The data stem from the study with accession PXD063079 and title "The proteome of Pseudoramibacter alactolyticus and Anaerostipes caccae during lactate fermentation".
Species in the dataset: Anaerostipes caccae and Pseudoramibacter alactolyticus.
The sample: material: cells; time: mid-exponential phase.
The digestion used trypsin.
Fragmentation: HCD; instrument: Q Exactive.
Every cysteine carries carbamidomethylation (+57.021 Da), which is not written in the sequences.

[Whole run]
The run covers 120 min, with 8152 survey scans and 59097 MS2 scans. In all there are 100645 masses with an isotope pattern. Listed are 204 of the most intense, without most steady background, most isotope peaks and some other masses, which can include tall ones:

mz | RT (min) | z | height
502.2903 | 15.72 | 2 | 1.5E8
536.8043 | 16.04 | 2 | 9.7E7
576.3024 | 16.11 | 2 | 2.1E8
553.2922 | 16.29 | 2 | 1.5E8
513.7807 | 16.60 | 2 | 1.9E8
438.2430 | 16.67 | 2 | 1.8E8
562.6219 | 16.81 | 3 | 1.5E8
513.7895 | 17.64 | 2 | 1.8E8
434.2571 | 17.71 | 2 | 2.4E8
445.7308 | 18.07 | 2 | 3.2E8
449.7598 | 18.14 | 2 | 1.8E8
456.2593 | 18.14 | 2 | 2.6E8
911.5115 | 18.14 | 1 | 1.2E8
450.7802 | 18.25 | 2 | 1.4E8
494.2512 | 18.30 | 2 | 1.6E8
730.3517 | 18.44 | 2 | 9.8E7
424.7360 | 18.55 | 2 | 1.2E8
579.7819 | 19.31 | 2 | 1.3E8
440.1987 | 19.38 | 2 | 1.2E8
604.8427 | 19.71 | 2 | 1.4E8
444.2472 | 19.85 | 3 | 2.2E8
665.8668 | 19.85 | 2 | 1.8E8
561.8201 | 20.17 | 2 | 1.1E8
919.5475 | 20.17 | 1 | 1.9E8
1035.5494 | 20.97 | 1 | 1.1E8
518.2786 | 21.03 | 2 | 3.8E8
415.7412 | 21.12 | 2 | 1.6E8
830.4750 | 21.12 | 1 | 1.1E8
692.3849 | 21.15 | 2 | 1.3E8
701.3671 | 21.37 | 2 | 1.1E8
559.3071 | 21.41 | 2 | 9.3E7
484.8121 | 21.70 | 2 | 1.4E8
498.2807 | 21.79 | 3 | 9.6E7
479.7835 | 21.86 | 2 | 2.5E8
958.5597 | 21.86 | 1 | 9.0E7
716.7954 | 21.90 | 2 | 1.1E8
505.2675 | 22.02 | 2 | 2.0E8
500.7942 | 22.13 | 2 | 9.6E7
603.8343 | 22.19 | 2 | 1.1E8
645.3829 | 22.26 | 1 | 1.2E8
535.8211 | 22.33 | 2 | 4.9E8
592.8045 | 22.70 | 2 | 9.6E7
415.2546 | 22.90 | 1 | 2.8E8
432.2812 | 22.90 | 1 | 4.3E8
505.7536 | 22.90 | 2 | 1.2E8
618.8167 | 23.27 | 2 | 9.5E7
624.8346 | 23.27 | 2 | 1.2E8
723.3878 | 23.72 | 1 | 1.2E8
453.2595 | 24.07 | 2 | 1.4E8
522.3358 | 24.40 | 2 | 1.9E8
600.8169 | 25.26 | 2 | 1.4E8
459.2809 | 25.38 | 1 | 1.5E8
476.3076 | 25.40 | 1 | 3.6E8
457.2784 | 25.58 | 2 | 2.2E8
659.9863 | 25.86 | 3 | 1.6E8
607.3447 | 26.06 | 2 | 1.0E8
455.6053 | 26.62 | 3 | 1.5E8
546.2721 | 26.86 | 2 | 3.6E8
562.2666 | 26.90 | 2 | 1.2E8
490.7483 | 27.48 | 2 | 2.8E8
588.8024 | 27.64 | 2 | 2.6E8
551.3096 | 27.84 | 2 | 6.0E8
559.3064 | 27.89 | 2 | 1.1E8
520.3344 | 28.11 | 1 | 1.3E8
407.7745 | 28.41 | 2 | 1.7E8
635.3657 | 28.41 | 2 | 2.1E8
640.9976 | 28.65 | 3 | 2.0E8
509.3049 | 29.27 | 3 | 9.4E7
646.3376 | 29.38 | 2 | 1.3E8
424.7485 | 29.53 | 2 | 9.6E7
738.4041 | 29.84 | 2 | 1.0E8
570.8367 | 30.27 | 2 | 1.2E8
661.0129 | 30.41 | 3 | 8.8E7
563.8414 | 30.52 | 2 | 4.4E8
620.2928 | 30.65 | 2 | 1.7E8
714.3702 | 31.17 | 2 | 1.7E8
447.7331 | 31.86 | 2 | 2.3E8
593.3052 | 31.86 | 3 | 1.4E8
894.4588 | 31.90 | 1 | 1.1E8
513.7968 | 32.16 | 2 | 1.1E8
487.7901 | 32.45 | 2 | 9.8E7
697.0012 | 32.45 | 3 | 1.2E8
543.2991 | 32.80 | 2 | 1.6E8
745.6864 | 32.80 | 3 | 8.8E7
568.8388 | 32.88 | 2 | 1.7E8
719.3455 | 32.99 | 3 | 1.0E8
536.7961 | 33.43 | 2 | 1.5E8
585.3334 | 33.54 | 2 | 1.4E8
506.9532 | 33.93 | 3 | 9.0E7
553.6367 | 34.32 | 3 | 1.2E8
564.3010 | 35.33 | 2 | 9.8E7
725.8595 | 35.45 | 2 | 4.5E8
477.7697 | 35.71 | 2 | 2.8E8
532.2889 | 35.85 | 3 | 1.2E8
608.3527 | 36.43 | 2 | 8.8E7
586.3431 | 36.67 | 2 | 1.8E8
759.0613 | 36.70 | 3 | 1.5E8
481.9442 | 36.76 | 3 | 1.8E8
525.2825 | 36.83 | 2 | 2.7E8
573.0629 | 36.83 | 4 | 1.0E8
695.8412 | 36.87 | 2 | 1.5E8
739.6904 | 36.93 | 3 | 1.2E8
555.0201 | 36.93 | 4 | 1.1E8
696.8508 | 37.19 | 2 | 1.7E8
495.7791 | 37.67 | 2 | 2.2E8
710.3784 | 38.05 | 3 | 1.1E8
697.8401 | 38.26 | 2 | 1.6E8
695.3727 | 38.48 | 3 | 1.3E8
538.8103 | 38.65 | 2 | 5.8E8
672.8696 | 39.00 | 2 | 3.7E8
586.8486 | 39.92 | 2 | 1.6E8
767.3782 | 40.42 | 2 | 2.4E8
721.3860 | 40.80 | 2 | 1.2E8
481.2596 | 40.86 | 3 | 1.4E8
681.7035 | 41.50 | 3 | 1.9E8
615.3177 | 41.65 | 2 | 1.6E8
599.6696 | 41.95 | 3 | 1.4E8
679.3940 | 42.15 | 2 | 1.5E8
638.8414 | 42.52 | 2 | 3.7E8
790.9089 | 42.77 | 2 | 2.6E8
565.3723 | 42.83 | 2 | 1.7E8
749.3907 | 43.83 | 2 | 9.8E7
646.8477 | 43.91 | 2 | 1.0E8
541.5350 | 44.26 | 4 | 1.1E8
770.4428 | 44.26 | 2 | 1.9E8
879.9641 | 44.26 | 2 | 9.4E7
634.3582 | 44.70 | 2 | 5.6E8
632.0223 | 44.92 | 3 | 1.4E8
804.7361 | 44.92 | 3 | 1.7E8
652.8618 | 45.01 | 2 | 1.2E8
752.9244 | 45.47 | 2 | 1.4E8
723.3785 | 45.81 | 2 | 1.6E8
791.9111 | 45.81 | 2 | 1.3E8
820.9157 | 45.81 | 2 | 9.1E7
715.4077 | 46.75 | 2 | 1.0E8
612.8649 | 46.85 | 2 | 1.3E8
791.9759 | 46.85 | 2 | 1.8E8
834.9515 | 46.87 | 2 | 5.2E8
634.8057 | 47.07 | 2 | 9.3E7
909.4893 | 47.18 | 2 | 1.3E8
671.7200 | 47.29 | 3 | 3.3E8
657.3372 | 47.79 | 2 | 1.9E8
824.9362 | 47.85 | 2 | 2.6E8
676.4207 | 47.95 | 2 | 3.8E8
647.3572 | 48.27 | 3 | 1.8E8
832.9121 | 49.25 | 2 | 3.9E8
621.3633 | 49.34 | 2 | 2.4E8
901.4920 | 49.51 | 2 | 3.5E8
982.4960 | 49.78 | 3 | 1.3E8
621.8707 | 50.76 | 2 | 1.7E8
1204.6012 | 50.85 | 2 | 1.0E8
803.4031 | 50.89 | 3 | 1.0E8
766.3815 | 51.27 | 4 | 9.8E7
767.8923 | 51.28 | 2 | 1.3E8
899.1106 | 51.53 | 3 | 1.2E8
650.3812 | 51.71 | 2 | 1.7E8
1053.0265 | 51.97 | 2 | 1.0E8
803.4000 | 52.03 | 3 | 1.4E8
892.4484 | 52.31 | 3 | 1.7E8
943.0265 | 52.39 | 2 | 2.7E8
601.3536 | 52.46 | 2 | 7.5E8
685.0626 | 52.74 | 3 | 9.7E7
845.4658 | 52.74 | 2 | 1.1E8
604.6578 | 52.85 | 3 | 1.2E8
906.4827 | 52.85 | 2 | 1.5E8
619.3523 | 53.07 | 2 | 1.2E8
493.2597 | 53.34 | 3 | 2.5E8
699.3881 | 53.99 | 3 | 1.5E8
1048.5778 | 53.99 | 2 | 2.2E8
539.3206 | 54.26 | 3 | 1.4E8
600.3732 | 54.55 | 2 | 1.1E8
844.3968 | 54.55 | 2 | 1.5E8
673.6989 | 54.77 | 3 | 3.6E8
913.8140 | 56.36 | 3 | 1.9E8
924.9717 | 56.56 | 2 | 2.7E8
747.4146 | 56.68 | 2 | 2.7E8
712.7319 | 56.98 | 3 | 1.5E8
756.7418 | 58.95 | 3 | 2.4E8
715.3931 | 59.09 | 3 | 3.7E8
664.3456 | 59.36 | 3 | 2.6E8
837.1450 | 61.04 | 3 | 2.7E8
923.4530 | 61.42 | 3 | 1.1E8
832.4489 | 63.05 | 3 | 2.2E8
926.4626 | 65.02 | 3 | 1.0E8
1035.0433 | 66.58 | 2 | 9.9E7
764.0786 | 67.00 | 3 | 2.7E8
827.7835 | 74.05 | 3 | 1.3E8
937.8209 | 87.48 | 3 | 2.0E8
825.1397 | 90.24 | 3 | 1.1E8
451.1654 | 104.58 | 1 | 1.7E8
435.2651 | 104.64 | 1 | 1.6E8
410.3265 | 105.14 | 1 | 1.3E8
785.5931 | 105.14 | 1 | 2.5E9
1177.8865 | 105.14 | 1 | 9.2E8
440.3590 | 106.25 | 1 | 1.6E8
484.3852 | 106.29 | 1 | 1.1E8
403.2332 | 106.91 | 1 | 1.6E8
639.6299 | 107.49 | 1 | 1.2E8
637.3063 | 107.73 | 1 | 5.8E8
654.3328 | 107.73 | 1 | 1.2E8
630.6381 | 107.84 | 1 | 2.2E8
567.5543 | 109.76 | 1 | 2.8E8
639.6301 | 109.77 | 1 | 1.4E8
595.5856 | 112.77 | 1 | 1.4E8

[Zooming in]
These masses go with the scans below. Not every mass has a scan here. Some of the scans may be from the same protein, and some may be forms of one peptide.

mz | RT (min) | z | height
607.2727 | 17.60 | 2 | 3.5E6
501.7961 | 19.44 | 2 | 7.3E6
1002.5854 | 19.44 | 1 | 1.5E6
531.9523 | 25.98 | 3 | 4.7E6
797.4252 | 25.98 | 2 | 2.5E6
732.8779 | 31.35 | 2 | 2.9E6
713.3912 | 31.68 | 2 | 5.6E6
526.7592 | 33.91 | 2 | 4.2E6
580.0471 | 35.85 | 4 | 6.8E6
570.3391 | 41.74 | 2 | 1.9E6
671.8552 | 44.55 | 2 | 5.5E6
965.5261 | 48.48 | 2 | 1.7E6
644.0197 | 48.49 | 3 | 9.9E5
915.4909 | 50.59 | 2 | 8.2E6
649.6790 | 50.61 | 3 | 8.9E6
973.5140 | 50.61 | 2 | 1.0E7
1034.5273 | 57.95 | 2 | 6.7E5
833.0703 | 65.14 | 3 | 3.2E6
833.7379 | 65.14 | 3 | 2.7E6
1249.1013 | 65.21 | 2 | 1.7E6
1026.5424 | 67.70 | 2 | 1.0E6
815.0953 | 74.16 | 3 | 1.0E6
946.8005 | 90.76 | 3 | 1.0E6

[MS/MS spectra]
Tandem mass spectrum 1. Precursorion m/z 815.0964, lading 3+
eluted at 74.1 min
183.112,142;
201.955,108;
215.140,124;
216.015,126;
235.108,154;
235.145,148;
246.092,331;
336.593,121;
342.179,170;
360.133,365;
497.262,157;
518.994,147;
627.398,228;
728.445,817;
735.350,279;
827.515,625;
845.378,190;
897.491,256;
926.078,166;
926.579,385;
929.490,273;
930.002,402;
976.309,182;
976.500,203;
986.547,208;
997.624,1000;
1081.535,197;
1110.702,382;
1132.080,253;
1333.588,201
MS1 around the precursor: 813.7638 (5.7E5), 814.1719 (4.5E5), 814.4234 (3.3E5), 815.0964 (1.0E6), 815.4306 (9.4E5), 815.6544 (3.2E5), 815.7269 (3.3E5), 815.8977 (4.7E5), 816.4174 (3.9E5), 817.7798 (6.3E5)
Annotated peaks: 215.140 = int TI, 246.092 = b2, 342.179 = int NNL, 360.133 = b3, 627.398 = y5, 728.445 = y6, 827.515 = y7, 897.491 = y16-CH4SO²⁺, 926.579 = y8, 929.490 = y16²⁺, 997.624 = y9, 1110.702 = y10, 1333.588 = b11
Candidate sequences:
* MNNLLM[Oxidation]EVENEIAVVTINRPK, 0.90
Source protein: short-chain-enoyl-CoA hydratase (crt, B0MIP1, Anaerostipes caccae)

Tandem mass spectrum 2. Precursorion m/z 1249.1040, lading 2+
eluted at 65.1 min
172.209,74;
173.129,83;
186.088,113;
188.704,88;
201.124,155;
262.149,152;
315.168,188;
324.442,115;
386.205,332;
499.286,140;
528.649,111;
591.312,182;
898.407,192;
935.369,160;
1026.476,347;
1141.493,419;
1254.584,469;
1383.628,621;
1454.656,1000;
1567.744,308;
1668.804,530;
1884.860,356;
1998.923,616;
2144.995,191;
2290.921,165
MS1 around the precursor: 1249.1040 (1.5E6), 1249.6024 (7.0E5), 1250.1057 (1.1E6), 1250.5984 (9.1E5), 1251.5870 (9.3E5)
Annotated peaks: 173.129 = a2, 186.088 = int NA, 201.124 = b2, 262.149 = y2, 315.168 = b3, 386.205 = b4, 499.286 = b5, 591.312 = y5, 898.407 = y7, 1026.476 = y8, 1141.493 = y9, 1254.584 = y10, 1383.628 = y11, 1454.656 = y12, 1567.744 = y13, 1668.804 = y14, 1884.860 = y16, 1998.923 = y17
Candidate sequences:
* SLNALNSETLAELDQCFSEISR, 0.99
Source protein: short-chain-enoyl-CoA hydratase (crt, B0MIP1, Anaerostipes caccae)

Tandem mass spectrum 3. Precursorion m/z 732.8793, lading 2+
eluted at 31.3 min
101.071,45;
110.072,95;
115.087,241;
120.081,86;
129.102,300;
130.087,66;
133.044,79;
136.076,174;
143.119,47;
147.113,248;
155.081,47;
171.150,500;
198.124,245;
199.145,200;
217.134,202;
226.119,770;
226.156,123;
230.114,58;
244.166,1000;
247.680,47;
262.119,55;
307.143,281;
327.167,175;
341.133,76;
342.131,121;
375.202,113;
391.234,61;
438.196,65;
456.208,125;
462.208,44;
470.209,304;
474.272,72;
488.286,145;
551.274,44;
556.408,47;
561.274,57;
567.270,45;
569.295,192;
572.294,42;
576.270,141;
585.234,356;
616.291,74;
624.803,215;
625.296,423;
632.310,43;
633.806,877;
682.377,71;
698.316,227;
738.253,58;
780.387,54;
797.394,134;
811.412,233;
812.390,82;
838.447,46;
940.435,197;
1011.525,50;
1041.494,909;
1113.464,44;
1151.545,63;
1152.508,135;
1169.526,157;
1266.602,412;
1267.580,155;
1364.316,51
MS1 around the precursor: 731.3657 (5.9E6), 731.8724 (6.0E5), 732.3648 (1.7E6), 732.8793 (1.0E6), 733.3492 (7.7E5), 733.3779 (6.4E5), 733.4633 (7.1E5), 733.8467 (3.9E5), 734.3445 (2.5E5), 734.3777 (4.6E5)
Annotated peaks: 101.071 = imm. Q, 129.102 = y1-H2O, 130.087 = y1-NH3, 133.044 = imm. C(cam), 136.076 = imm. Y, 147.113 = y1, 171.150 = a2, 198.124 = int PQ-CO, 199.145 = b2, 226.119 = int PQ, 230.114 = int QT, 307.143 = y2, 327.167 = int PQT, 456.208 = int PQTE, 462.208 = y7-NH3²⁺, 470.209 = y3, 569.295 = int PQTEL, 576.270 = y9-H2O²⁺, 585.234 = y4, 624.803 = y10-H2O²⁺, 625.296 = y10-NH3²⁺, 633.806 = y10²⁺, 682.377 = int PQTELI, 698.316 = y5, 811.412 = y6, 940.435 = y7, 1041.494 = y8, 1151.545 = y9-H2O, 1266.602 = y10
Candidate sequences:
* VVPQTELIDYCK, 0.99
Source protein: short-chain-enoyl-CoA hydratase (crt, B0MIP1, Anaerostipes caccae)

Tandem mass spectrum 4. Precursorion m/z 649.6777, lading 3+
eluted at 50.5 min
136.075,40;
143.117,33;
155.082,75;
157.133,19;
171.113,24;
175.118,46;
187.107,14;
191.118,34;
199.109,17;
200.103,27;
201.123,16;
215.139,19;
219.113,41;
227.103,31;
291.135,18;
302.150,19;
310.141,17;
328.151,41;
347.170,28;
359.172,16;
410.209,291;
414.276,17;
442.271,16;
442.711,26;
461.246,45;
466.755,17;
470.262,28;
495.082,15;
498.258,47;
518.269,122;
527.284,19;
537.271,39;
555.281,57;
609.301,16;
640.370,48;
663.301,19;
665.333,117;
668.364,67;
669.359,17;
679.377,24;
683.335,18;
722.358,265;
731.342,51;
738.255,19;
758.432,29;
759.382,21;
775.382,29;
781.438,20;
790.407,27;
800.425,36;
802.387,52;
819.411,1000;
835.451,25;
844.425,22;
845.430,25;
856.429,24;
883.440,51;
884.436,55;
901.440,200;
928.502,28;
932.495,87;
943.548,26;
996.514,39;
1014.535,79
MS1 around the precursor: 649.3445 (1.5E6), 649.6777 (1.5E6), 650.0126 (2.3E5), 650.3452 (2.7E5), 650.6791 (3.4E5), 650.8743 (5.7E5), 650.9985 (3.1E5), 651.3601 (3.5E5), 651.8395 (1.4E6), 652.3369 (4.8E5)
Annotated peaks: 143.117 = int GL-CO, 155.082 = int PG, 171.113 = int GL, 175.118 = y1, 191.118 = a2, 199.109 = int PE-CO, 200.103 = int AQ, 219.113 = b2, 227.103 = int PE, 302.150 = int PGF, 310.141 = int PET-H2O, 328.151 = int PET, 347.170 = b3, 359.172 = int PGFG, 410.209 = y8²⁺, 461.246 = y4, 466.755 = y9²⁺, 498.258 = int PETGL, 518.269 = y5, 555.281 = int PETGLG, 665.333 = y6, 722.358 = y7, 731.342 = b7, 800.425 = y16²⁺, 802.387 = y8-NH3, 819.411 = y8, 844.425 = b8, 845.430 = b8 13C, 883.440 = b9-H2O, 884.436 = b9-H2O 13C, 901.440 = b9, 932.495 = y9, 996.514 = b10-H2O, 1014.535 = b10
Candidate sequences:
* FAQPETGLGILPGFGGTQR picked at isotope +1, 0.99
Source protein: short-chain-enoyl-CoA hydratase (crt, B0MIP1, Anaerostipes caccae)

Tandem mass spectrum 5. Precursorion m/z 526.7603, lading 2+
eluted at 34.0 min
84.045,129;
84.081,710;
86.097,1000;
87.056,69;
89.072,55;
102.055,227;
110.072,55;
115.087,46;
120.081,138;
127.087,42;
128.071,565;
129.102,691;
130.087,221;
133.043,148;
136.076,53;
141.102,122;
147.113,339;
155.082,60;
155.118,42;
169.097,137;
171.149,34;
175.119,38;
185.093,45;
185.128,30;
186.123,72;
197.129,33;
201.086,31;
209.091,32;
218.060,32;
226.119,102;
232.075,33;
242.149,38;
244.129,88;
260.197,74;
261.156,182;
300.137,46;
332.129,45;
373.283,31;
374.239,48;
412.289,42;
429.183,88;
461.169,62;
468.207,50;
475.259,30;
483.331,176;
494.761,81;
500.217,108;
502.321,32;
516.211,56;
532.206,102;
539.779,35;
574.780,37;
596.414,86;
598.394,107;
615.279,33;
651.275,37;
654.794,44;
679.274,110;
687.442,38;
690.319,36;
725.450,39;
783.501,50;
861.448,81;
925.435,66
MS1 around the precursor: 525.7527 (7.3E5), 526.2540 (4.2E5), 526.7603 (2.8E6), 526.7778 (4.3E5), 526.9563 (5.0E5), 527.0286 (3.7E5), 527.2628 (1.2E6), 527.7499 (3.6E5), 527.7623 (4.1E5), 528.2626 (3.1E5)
Annotated peaks: 84.081 = imm. K-NH3, 86.097 = imm. L/I, 87.056 = imm. N, 120.081 = imm. F, 129.102 = y1-H2O, 130.087 = y1-NH3, 147.113 = y1, 260.197 = y2, 261.156 = y4²⁺, 374.239 = y3, 532.206 = b5, 651.275 = a6, 679.274 = b6
Candidate sequences:
* MAVDDFNLK, 0.35

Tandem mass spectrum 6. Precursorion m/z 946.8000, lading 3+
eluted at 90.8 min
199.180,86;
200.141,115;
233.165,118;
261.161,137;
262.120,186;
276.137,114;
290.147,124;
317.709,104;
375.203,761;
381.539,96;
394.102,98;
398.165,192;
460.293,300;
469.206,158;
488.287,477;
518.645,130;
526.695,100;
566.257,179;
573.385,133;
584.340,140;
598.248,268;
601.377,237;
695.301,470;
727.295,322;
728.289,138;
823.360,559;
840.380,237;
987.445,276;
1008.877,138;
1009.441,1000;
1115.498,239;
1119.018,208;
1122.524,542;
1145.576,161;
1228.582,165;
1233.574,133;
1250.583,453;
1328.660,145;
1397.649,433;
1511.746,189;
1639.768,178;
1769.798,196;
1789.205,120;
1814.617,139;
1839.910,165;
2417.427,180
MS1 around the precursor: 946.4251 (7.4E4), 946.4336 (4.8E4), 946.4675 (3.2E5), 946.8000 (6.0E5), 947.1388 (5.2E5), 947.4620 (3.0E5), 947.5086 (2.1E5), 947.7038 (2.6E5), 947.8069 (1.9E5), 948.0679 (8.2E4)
Annotated peaks: 233.165 = a2, 261.161 = b2, 262.120 = int FN, 276.137 = int FQ, 290.147 = y2, 375.203 = b3, 398.165 = int PGDQ, 460.293 = a4, 469.206 = int PGDQA, 488.287 = b4, 566.257 = y4, 584.340 = b5-NH3, 598.248 = int PGDQAE, 601.377 = b5, 695.301 = y5, 823.360 = y6, 1009.441 = y7, 1119.018 = y18²⁺, 1122.524 = y8, 1250.583 = y9, 1397.649 = y10, 1639.768 = y12
Candidate sequences:
* IFNILPGDQAEELFQLWQEFEDR picked at isotope +1, 0.99
Source protein: HD domain-containing protein (ANACAC_02772, B0MGQ3, Anaerostipes caccae)

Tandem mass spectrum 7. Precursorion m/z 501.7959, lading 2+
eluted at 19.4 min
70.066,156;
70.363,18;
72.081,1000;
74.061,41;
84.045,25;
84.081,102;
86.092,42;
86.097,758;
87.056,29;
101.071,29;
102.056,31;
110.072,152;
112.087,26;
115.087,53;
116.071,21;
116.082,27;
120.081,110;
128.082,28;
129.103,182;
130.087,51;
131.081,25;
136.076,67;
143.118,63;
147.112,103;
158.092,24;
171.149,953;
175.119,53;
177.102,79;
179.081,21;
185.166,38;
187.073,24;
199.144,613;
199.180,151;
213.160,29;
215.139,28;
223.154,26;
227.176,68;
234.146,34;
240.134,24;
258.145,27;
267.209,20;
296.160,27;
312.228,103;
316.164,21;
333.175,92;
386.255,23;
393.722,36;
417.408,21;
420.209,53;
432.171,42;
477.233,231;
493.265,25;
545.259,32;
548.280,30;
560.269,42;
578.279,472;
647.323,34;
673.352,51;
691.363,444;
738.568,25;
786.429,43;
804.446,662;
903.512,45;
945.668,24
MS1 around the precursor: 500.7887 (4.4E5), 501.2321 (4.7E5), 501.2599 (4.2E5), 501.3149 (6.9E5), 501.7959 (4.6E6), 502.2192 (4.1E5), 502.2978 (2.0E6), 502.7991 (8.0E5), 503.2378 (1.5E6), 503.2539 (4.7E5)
Annotated peaks: 72.081 = imm. V, 74.061 = imm. T, 84.045 = imm. E-H2O, 84.081 = imm. K-NH3, 86.097 = imm. L/I, 102.056 = imm. E, 129.103 = y1-H2O, 130.087 = y1-NH3, 147.112 = y1, 171.149 = a2, 185.166 = int VI-CO, 187.073 = int GE, 199.144 = b2, 199.180 = int IL-CO, 213.160 = int VI, 215.139 = int LT, 227.176 = int IL, 258.145 = y2-H2O, 312.228 = b3, 333.175 = y3, 393.722 = y8-H2O²⁺, 420.209 = y4, 477.233 = y5, 560.269 = y6-H2O, 578.279 = y6, 673.352 = y7-H2O, 691.363 = y7, 786.429 = y8-H2O, 804.446 = y8, 903.512 = y9
Candidate sequences:
* VVILTGSGEK, 0.99
Source protein: short-chain-enoyl-CoA hydratase (crt, B0MIP1, Anaerostipes caccae)

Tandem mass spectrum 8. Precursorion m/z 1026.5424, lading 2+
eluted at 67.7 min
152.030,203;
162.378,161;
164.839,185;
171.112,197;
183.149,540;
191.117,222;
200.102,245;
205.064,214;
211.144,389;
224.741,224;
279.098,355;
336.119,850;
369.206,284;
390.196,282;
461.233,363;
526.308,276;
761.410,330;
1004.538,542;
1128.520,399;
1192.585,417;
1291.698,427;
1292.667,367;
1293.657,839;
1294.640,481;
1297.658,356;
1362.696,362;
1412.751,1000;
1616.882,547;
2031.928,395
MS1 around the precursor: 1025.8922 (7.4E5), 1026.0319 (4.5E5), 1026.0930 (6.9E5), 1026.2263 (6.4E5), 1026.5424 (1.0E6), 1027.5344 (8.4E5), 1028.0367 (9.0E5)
Annotated peaks: 279.098 = b2, 336.119 = b3, 390.196 = y4, 1004.538 = y10, 1192.585 = y12, 1293.657 = y13, 1616.882 = y16
Candidate sequences:
* DYGVPLITGMPFISGIGADK picked at isotope +1, 0.90
Source protein: Galactitol-specific phosphotransferase enzyme IIB component (gatB, B0MJL5, Anaerostipes caccae)

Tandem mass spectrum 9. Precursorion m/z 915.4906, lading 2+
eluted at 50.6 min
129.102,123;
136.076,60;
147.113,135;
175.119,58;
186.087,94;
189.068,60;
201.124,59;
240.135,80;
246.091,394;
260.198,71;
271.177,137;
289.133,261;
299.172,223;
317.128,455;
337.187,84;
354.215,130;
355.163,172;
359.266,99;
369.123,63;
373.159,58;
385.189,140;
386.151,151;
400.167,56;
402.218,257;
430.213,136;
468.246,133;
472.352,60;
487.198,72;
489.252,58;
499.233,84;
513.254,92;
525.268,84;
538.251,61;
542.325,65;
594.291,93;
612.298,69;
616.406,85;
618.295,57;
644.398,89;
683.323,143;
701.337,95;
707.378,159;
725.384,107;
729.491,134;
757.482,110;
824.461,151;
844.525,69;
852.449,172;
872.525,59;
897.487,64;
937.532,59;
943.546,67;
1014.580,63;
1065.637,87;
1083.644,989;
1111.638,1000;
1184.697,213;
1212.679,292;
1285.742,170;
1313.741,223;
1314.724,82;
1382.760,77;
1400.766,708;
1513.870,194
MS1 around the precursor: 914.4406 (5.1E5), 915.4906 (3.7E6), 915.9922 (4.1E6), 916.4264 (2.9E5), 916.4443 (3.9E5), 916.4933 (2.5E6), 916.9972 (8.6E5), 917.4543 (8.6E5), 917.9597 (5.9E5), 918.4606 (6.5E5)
Annotated peaks: nothing assigned
Candidate sequences: unassigned

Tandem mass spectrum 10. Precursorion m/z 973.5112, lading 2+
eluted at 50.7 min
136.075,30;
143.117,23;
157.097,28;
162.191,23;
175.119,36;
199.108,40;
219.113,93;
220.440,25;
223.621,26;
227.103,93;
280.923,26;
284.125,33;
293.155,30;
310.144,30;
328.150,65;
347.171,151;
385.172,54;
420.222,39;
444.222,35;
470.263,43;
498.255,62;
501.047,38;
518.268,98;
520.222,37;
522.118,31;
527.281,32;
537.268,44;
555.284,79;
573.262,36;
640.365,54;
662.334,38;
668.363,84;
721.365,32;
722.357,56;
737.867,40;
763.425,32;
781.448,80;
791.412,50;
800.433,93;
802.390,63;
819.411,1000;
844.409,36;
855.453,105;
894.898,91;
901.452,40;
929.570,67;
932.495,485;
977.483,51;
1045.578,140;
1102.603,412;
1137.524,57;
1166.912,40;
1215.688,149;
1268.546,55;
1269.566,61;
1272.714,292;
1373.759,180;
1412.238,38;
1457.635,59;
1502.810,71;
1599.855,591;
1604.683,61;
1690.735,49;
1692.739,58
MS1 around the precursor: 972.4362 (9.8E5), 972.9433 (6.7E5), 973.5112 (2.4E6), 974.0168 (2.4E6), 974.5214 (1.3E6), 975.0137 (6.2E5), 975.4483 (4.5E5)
Annotated peaks: 175.119 = y1, 199.108 = int PE-CO, 219.113 = b2, 227.103 = int PE, 328.150 = int PET, 347.171 = b3, 385.172 = int PETG, 444.222 = b4, 498.255 = int PETGL, 518.268 = y5, 573.262 = b5, 722.357 = y7, 791.412 = y16-H2O²⁺, 800.433 = y16²⁺, 802.390 = y8-NH3, 819.411 = y8, 844.409 = b8, 855.453 = y17-H2O²⁺, 901.452 = b9, 932.495 = y9, 1045.578 = y10, 1102.603 = y11, 1215.688 = y12, 1272.714 = y13, 1373.759 = y14, 1502.810 = y15, 1599.855 = y16
Candidate sequences:
* FAQPETGLGILPGFGGTQR, 0.99
Source protein: short-chain-enoyl-CoA hydratase (crt, B0MIP1, Anaerostipes caccae)

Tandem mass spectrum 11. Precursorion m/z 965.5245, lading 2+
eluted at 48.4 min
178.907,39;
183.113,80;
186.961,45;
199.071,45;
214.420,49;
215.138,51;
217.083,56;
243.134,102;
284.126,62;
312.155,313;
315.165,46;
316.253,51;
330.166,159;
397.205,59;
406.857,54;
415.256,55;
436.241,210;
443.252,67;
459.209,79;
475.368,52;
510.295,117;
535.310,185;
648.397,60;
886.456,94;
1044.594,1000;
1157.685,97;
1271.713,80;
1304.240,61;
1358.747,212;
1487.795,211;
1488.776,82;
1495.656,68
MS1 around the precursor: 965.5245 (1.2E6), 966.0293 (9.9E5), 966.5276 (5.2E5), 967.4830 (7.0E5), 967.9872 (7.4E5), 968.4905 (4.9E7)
Annotated peaks: 183.113 = b2-H2O, 199.071 = int SE-H2O, 215.138 = int EI-CO, 217.083 = int SE, 243.134 = int EI, 284.126 = int PAD, 312.155 = b3-H2O, 315.165 = int SNL, 330.166 = b3, 415.256 = a4, 436.241 = y4, 443.252 = b4, 459.209 = int SEIE, 510.295 = int PADLI, 535.310 = y5, 648.397 = y6, 886.456 = b8, 1044.594 = y10, 1157.685 = y11, 1271.713 = y12, 1358.747 = y13, 1487.795 = y14
Candidate sequences:
* ISEIESNLPADLIVTTSK, 0.99
Source protein: Galactitol-specific phosphotransferase enzyme IIB component (gatB, B0MJL5, Anaerostipes caccae)

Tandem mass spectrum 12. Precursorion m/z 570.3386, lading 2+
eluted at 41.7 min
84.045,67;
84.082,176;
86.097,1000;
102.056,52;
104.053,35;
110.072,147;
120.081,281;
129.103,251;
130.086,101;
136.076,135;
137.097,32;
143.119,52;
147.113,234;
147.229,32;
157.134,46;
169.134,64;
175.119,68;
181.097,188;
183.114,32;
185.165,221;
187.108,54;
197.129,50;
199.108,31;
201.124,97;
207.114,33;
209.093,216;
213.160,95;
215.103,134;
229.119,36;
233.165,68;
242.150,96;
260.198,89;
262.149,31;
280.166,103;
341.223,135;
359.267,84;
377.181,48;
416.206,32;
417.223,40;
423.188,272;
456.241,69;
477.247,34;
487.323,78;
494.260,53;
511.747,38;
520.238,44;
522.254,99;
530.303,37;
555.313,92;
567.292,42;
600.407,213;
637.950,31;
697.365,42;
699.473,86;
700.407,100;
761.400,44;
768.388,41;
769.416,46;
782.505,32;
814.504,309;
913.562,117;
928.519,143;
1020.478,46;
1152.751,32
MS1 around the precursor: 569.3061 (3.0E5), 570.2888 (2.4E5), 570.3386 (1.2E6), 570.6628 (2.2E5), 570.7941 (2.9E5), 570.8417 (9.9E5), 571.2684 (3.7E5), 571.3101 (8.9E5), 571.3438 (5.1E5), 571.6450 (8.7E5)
Annotated peaks: 84.045 = imm. E-H2O, 84.082 = imm. K-NH3, 86.097 = imm. L/I, 102.056 = a1, 129.103 = y1-H2O, 130.086 = y1-NH3, 147.113 = y1, 169.134 = int PV-CO, 185.165 = int VL-CO, 187.108 = int VD-CO, 197.129 = int PV, 199.108 = a2, 209.093 = b2-H2O, 213.160 = int VL, 215.103 = int VD, 242.150 = int LQ, 260.198 = y2, 359.267 = y3, 423.188 = b4-H2O, 487.323 = y4, 522.254 = b5-H2O, 600.407 = y5, 699.473 = y6, 814.504 = y7, 913.562 = y8
Candidate sequences:
* EPVDVLQVIK, 0.99
Source protein: HD domain-containing protein (ANACAC_02772, B0MGQ3, Anaerostipes caccae)

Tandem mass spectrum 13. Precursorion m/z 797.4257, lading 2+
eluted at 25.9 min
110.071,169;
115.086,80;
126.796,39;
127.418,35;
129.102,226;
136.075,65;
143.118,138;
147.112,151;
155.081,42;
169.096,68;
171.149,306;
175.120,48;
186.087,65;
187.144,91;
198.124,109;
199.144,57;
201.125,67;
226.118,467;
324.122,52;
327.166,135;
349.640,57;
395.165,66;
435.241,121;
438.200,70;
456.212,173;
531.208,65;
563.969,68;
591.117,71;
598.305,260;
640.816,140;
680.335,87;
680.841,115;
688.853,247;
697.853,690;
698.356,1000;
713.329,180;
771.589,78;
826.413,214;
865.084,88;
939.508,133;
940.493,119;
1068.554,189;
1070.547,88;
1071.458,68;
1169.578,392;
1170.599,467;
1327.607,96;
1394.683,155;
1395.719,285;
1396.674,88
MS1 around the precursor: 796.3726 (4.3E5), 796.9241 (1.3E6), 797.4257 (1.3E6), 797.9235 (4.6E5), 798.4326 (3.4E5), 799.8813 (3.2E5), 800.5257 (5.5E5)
Annotated peaks: 129.102 = y1-H2O, 136.075 = imm. Y, 147.112 = y1, 171.149 = a2, 199.144 = b2, 327.166 = int PQT, 435.241 = y3, 456.212 = int PQTE, 598.305 = y4, 640.816 = y10-NH3²⁺, 688.853 = y11-H2O²⁺, 697.853 = y11²⁺, 698.356 = y11²⁺ 13C, 713.329 = y5, 826.413 = y6, 939.508 = y7, 1068.554 = y8, 1169.578 = y9, 1394.683 = y11
Candidate sequences:
* VVPQTELIDYCKK picked at isotope +1, 0.99
Source protein: short-chain-enoyl-CoA hydratase (crt, B0MIP1, Anaerostipes caccae)

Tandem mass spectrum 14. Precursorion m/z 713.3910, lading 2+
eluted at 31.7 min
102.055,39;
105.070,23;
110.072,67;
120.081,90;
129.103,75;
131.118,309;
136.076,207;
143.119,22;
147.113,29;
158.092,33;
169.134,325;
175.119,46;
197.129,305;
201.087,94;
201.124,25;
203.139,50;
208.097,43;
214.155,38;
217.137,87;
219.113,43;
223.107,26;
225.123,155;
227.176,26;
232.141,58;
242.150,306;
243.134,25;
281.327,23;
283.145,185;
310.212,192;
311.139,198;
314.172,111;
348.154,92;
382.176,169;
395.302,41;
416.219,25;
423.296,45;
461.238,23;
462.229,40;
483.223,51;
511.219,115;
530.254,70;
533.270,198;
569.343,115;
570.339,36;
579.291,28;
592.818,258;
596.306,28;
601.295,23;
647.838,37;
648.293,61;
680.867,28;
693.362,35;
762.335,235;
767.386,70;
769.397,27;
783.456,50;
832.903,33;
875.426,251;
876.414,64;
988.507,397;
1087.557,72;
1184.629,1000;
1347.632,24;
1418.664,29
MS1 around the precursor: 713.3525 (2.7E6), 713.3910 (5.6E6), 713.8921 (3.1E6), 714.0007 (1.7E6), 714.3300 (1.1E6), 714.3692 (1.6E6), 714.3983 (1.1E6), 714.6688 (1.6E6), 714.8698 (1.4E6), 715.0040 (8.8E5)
Annotated peaks: 102.055 = imm. E, 158.092 = y1-NH3, 169.134 = int PV-CO, 175.119 = y1, 197.129 = int PV, 214.155 = a2, 225.123 = b2-NH3, 227.176 = int LL, 232.141 = y2, 242.150 = b2, 310.212 = int PVL, 423.296 = int PVLL, 462.229 = y4, 533.270 = y5, 592.818 = y11²⁺, 647.838 = y12-H2O²⁺, 648.293 = y6, 762.335 = y7, 875.426 = y8, 988.507 = y9, 1184.629 = y11
Candidate sequences:
* IQPVLLNDATEGR, 0.99
Source protein: HD domain-containing protein (ANACAC_02772, B0MGQ3, Anaerostipes caccae)

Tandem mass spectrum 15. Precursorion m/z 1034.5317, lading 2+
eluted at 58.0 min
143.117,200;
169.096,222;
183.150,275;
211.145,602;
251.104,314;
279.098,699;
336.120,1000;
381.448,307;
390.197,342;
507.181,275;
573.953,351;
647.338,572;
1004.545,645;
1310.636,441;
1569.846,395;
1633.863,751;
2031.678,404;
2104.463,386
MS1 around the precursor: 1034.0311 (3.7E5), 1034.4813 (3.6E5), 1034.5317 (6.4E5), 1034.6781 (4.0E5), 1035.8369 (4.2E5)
Annotated peaks: 183.150 = int PL-CO, 211.145 = int PL, 251.104 = a2, 279.098 = b2, 336.120 = b3, 390.197 = y4, 647.338 = y7, 1004.545 = y10
Candidate sequences:
* DYGVPLITGM[Oxidation]PFISGIGADK picked at isotope +1, 0.80
* DYGVP[Oxidation]LITGMPFISGIGADK picked at isotope +1, 0.05
Source protein: Galactitol-specific phosphotransferase enzyme IIB component (gatB, B0MJL5, Anaerostipes caccae)

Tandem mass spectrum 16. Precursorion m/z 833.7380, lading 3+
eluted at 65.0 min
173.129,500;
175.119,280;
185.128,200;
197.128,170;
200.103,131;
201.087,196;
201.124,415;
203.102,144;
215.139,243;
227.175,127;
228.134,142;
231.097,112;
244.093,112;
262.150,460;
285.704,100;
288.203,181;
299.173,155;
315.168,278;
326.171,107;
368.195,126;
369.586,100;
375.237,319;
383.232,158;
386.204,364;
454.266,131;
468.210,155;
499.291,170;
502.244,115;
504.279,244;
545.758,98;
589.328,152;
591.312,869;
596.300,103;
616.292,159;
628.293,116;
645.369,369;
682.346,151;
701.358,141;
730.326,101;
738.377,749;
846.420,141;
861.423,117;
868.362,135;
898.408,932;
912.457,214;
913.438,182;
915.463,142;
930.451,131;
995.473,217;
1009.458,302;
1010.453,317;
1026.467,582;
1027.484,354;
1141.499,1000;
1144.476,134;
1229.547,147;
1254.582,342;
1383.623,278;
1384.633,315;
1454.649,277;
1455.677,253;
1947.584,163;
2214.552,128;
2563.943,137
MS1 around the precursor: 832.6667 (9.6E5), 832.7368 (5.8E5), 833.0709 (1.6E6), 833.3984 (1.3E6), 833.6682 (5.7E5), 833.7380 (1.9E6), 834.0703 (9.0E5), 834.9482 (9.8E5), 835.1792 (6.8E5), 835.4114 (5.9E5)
Annotated peaks: 173.129 = a2, 175.119 = y1, 185.128 = int AL, 197.128 = int TL-H2O, 201.087 = int AE, 201.124 = b2, 203.102 = int ET-CO, 215.139 = int TL, 228.134 = int LN, 231.097 = int ET, 244.093 = int DQ, 262.150 = y2, 299.173 = int LNA, 315.168 = b3, 368.195 = b4-H2O, 375.237 = y3, 386.204 = b4, 499.291 = b5, 504.279 = y4, 591.312 = y5, 596.300 = b6-NH3, 682.346 = b7-H2O, 738.377 = y6, 898.408 = y7, 912.457 = b9-H2O, 913.438 = b9-NH3, 930.451 = b9, 1009.458 = y8-NH3, 1010.453 = y8-NH3 13C, 1026.467 = y8, 1141.499 = y9, 1254.582 = y10, 1383.623 = y11, 1384.633 = y11 13C, 1454.649 = y12
Candidate sequences:
* SLNALNSETLAELDQCFSEISR picked at isotope +2, 0.99
Source protein: short-chain-enoyl-CoA hydratase (crt, B0MIP1, Anaerostipes caccae)

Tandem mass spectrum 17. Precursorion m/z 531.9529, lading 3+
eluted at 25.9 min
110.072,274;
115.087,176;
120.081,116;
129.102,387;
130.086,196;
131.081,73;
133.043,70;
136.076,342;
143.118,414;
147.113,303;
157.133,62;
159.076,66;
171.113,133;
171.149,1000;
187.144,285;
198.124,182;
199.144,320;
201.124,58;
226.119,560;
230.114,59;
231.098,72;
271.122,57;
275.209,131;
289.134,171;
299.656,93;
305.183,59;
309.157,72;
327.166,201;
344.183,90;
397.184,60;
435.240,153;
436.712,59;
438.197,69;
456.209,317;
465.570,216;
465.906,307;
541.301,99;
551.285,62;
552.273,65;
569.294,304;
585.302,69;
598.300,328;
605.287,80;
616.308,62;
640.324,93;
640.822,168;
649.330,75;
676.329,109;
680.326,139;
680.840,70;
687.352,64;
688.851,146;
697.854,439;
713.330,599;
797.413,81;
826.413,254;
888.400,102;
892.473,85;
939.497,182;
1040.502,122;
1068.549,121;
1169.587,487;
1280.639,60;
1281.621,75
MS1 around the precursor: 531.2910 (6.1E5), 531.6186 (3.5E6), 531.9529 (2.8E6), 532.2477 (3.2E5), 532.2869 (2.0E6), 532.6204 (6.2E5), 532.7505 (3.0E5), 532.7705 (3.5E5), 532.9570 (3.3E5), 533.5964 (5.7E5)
Annotated peaks: 129.102 = y1-H2O, 130.086 = y1-NH3, 133.043 = imm. C(cam), 136.076 = imm. Y, 147.113 = y1, 171.149 = a2, 198.124 = int PQ-CO, 199.144 = b2, 226.119 = int PQ, 230.114 = int QT, 231.098 = int TE, 275.209 = y2, 289.134 = int CK, 299.656 = y4²⁺, 309.157 = int PQT-H2O, 327.166 = int PQT, 344.183 = int TEL, 435.240 = y3, 456.209 = int PQTE, 465.570 = y11³⁺, 465.906 = y11³⁺ 13C, 569.294 = int PQTEL, 585.302 = y9²⁺, 598.300 = y4, 640.324 = y10-H2O²⁺, 640.822 = y10-H2O²⁺ 13C, 649.330 = y10²⁺, 688.851 = y11-H2O²⁺, 697.854 = y11²⁺, 713.330 = y5, 826.413 = y6, 939.497 = y7, 1068.549 = y8, 1169.587 = y9
Candidate sequences:
* VVPQTELIDYCKK picked at isotope +1, 0.99
Source protein: short-chain-enoyl-CoA hydratase (crt, B0MIP1, Anaerostipes caccae)

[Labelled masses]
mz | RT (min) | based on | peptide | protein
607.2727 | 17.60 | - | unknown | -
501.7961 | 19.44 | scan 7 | VVILTGSGEK | crt
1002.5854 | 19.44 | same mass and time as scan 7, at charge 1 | VVILTGSGEK | crt
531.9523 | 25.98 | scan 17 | VVPQTELIDYCKK picked at isotope +1 | crt
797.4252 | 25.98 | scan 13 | VVPQTELIDYCKK picked at isotope +1 | crt
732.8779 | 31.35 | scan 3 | VVPQTELIDYCK | crt
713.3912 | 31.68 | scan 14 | IQPVLLNDATEGR | HD domain-containing protein (B0MGQ3)
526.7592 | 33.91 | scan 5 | MAVDDFNLK (only a guess) | -
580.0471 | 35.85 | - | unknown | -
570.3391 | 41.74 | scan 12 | EPVDVLQVIK | HD domain-containing protein (B0MGQ3)
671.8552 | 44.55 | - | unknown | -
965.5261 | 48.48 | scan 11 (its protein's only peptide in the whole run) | ISEIESNLPADLIVTTSK | gatB (rests on one peptide)
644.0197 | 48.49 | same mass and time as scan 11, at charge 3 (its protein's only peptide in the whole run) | ISEIESNLPADLIVTTSK | gatB (rests on one peptide)
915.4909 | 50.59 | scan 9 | unknown | -
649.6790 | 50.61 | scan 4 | FAQPETGLGILPGFGGTQR picked at isotope +1 | crt
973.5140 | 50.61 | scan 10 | FAQPETGLGILPGFGGTQR | crt
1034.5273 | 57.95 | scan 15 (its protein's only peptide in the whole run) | DYGVPLITGM[Oxidation]PFISGIGADK picked at isotope +1 (site uncertain) | gatB (rests on one peptide)
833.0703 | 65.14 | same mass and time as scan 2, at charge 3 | SLNALNSETLAELDQCFSEISR | crt
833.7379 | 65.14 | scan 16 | SLNALNSETLAELDQCFSEISR picked at isotope +2 | crt
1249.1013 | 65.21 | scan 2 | SLNALNSETLAELDQCFSEISR | crt
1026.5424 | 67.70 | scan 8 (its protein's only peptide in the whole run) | DYGVPLITGMPFISGIGADK picked at isotope +1 | gatB (rests on one peptide)
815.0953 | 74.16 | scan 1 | MNNLLM[Oxidation]EVENEIAVVTINRPK | crt
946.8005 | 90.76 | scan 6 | IFNILPGDQAEELFQLWQEFEDR picked at isotope +1 | HD domain-containing protein (B0MGQ3)

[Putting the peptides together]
- Scans 1, 2, 3, 4, 7, 10, 13, 16 and 17: 6 peptides of short-chain-enoyl-CoA hydratase (crt, B0MIP1, Anaerostipes caccae). These scans cover residues 11-53, 59-68, 138-156 and 190-202 of its 268 residues.
- Scans 6, 12 and 14: 3 peptides of HD domain-containing protein (ANACAC_02772, B0MGQ3, Anaerostipes caccae). These scans cover residues 55-64, 101-123 and 137-149 of its 196 residues.
- Scans 8, 11 and 15: 2 peptides of Galactitol-specific phosphotransferase enzyme IIB component (gatB, B0MJL5, Anaerostipes caccae). These scans cover residues 41-58 and 62-81 of its 91 residues.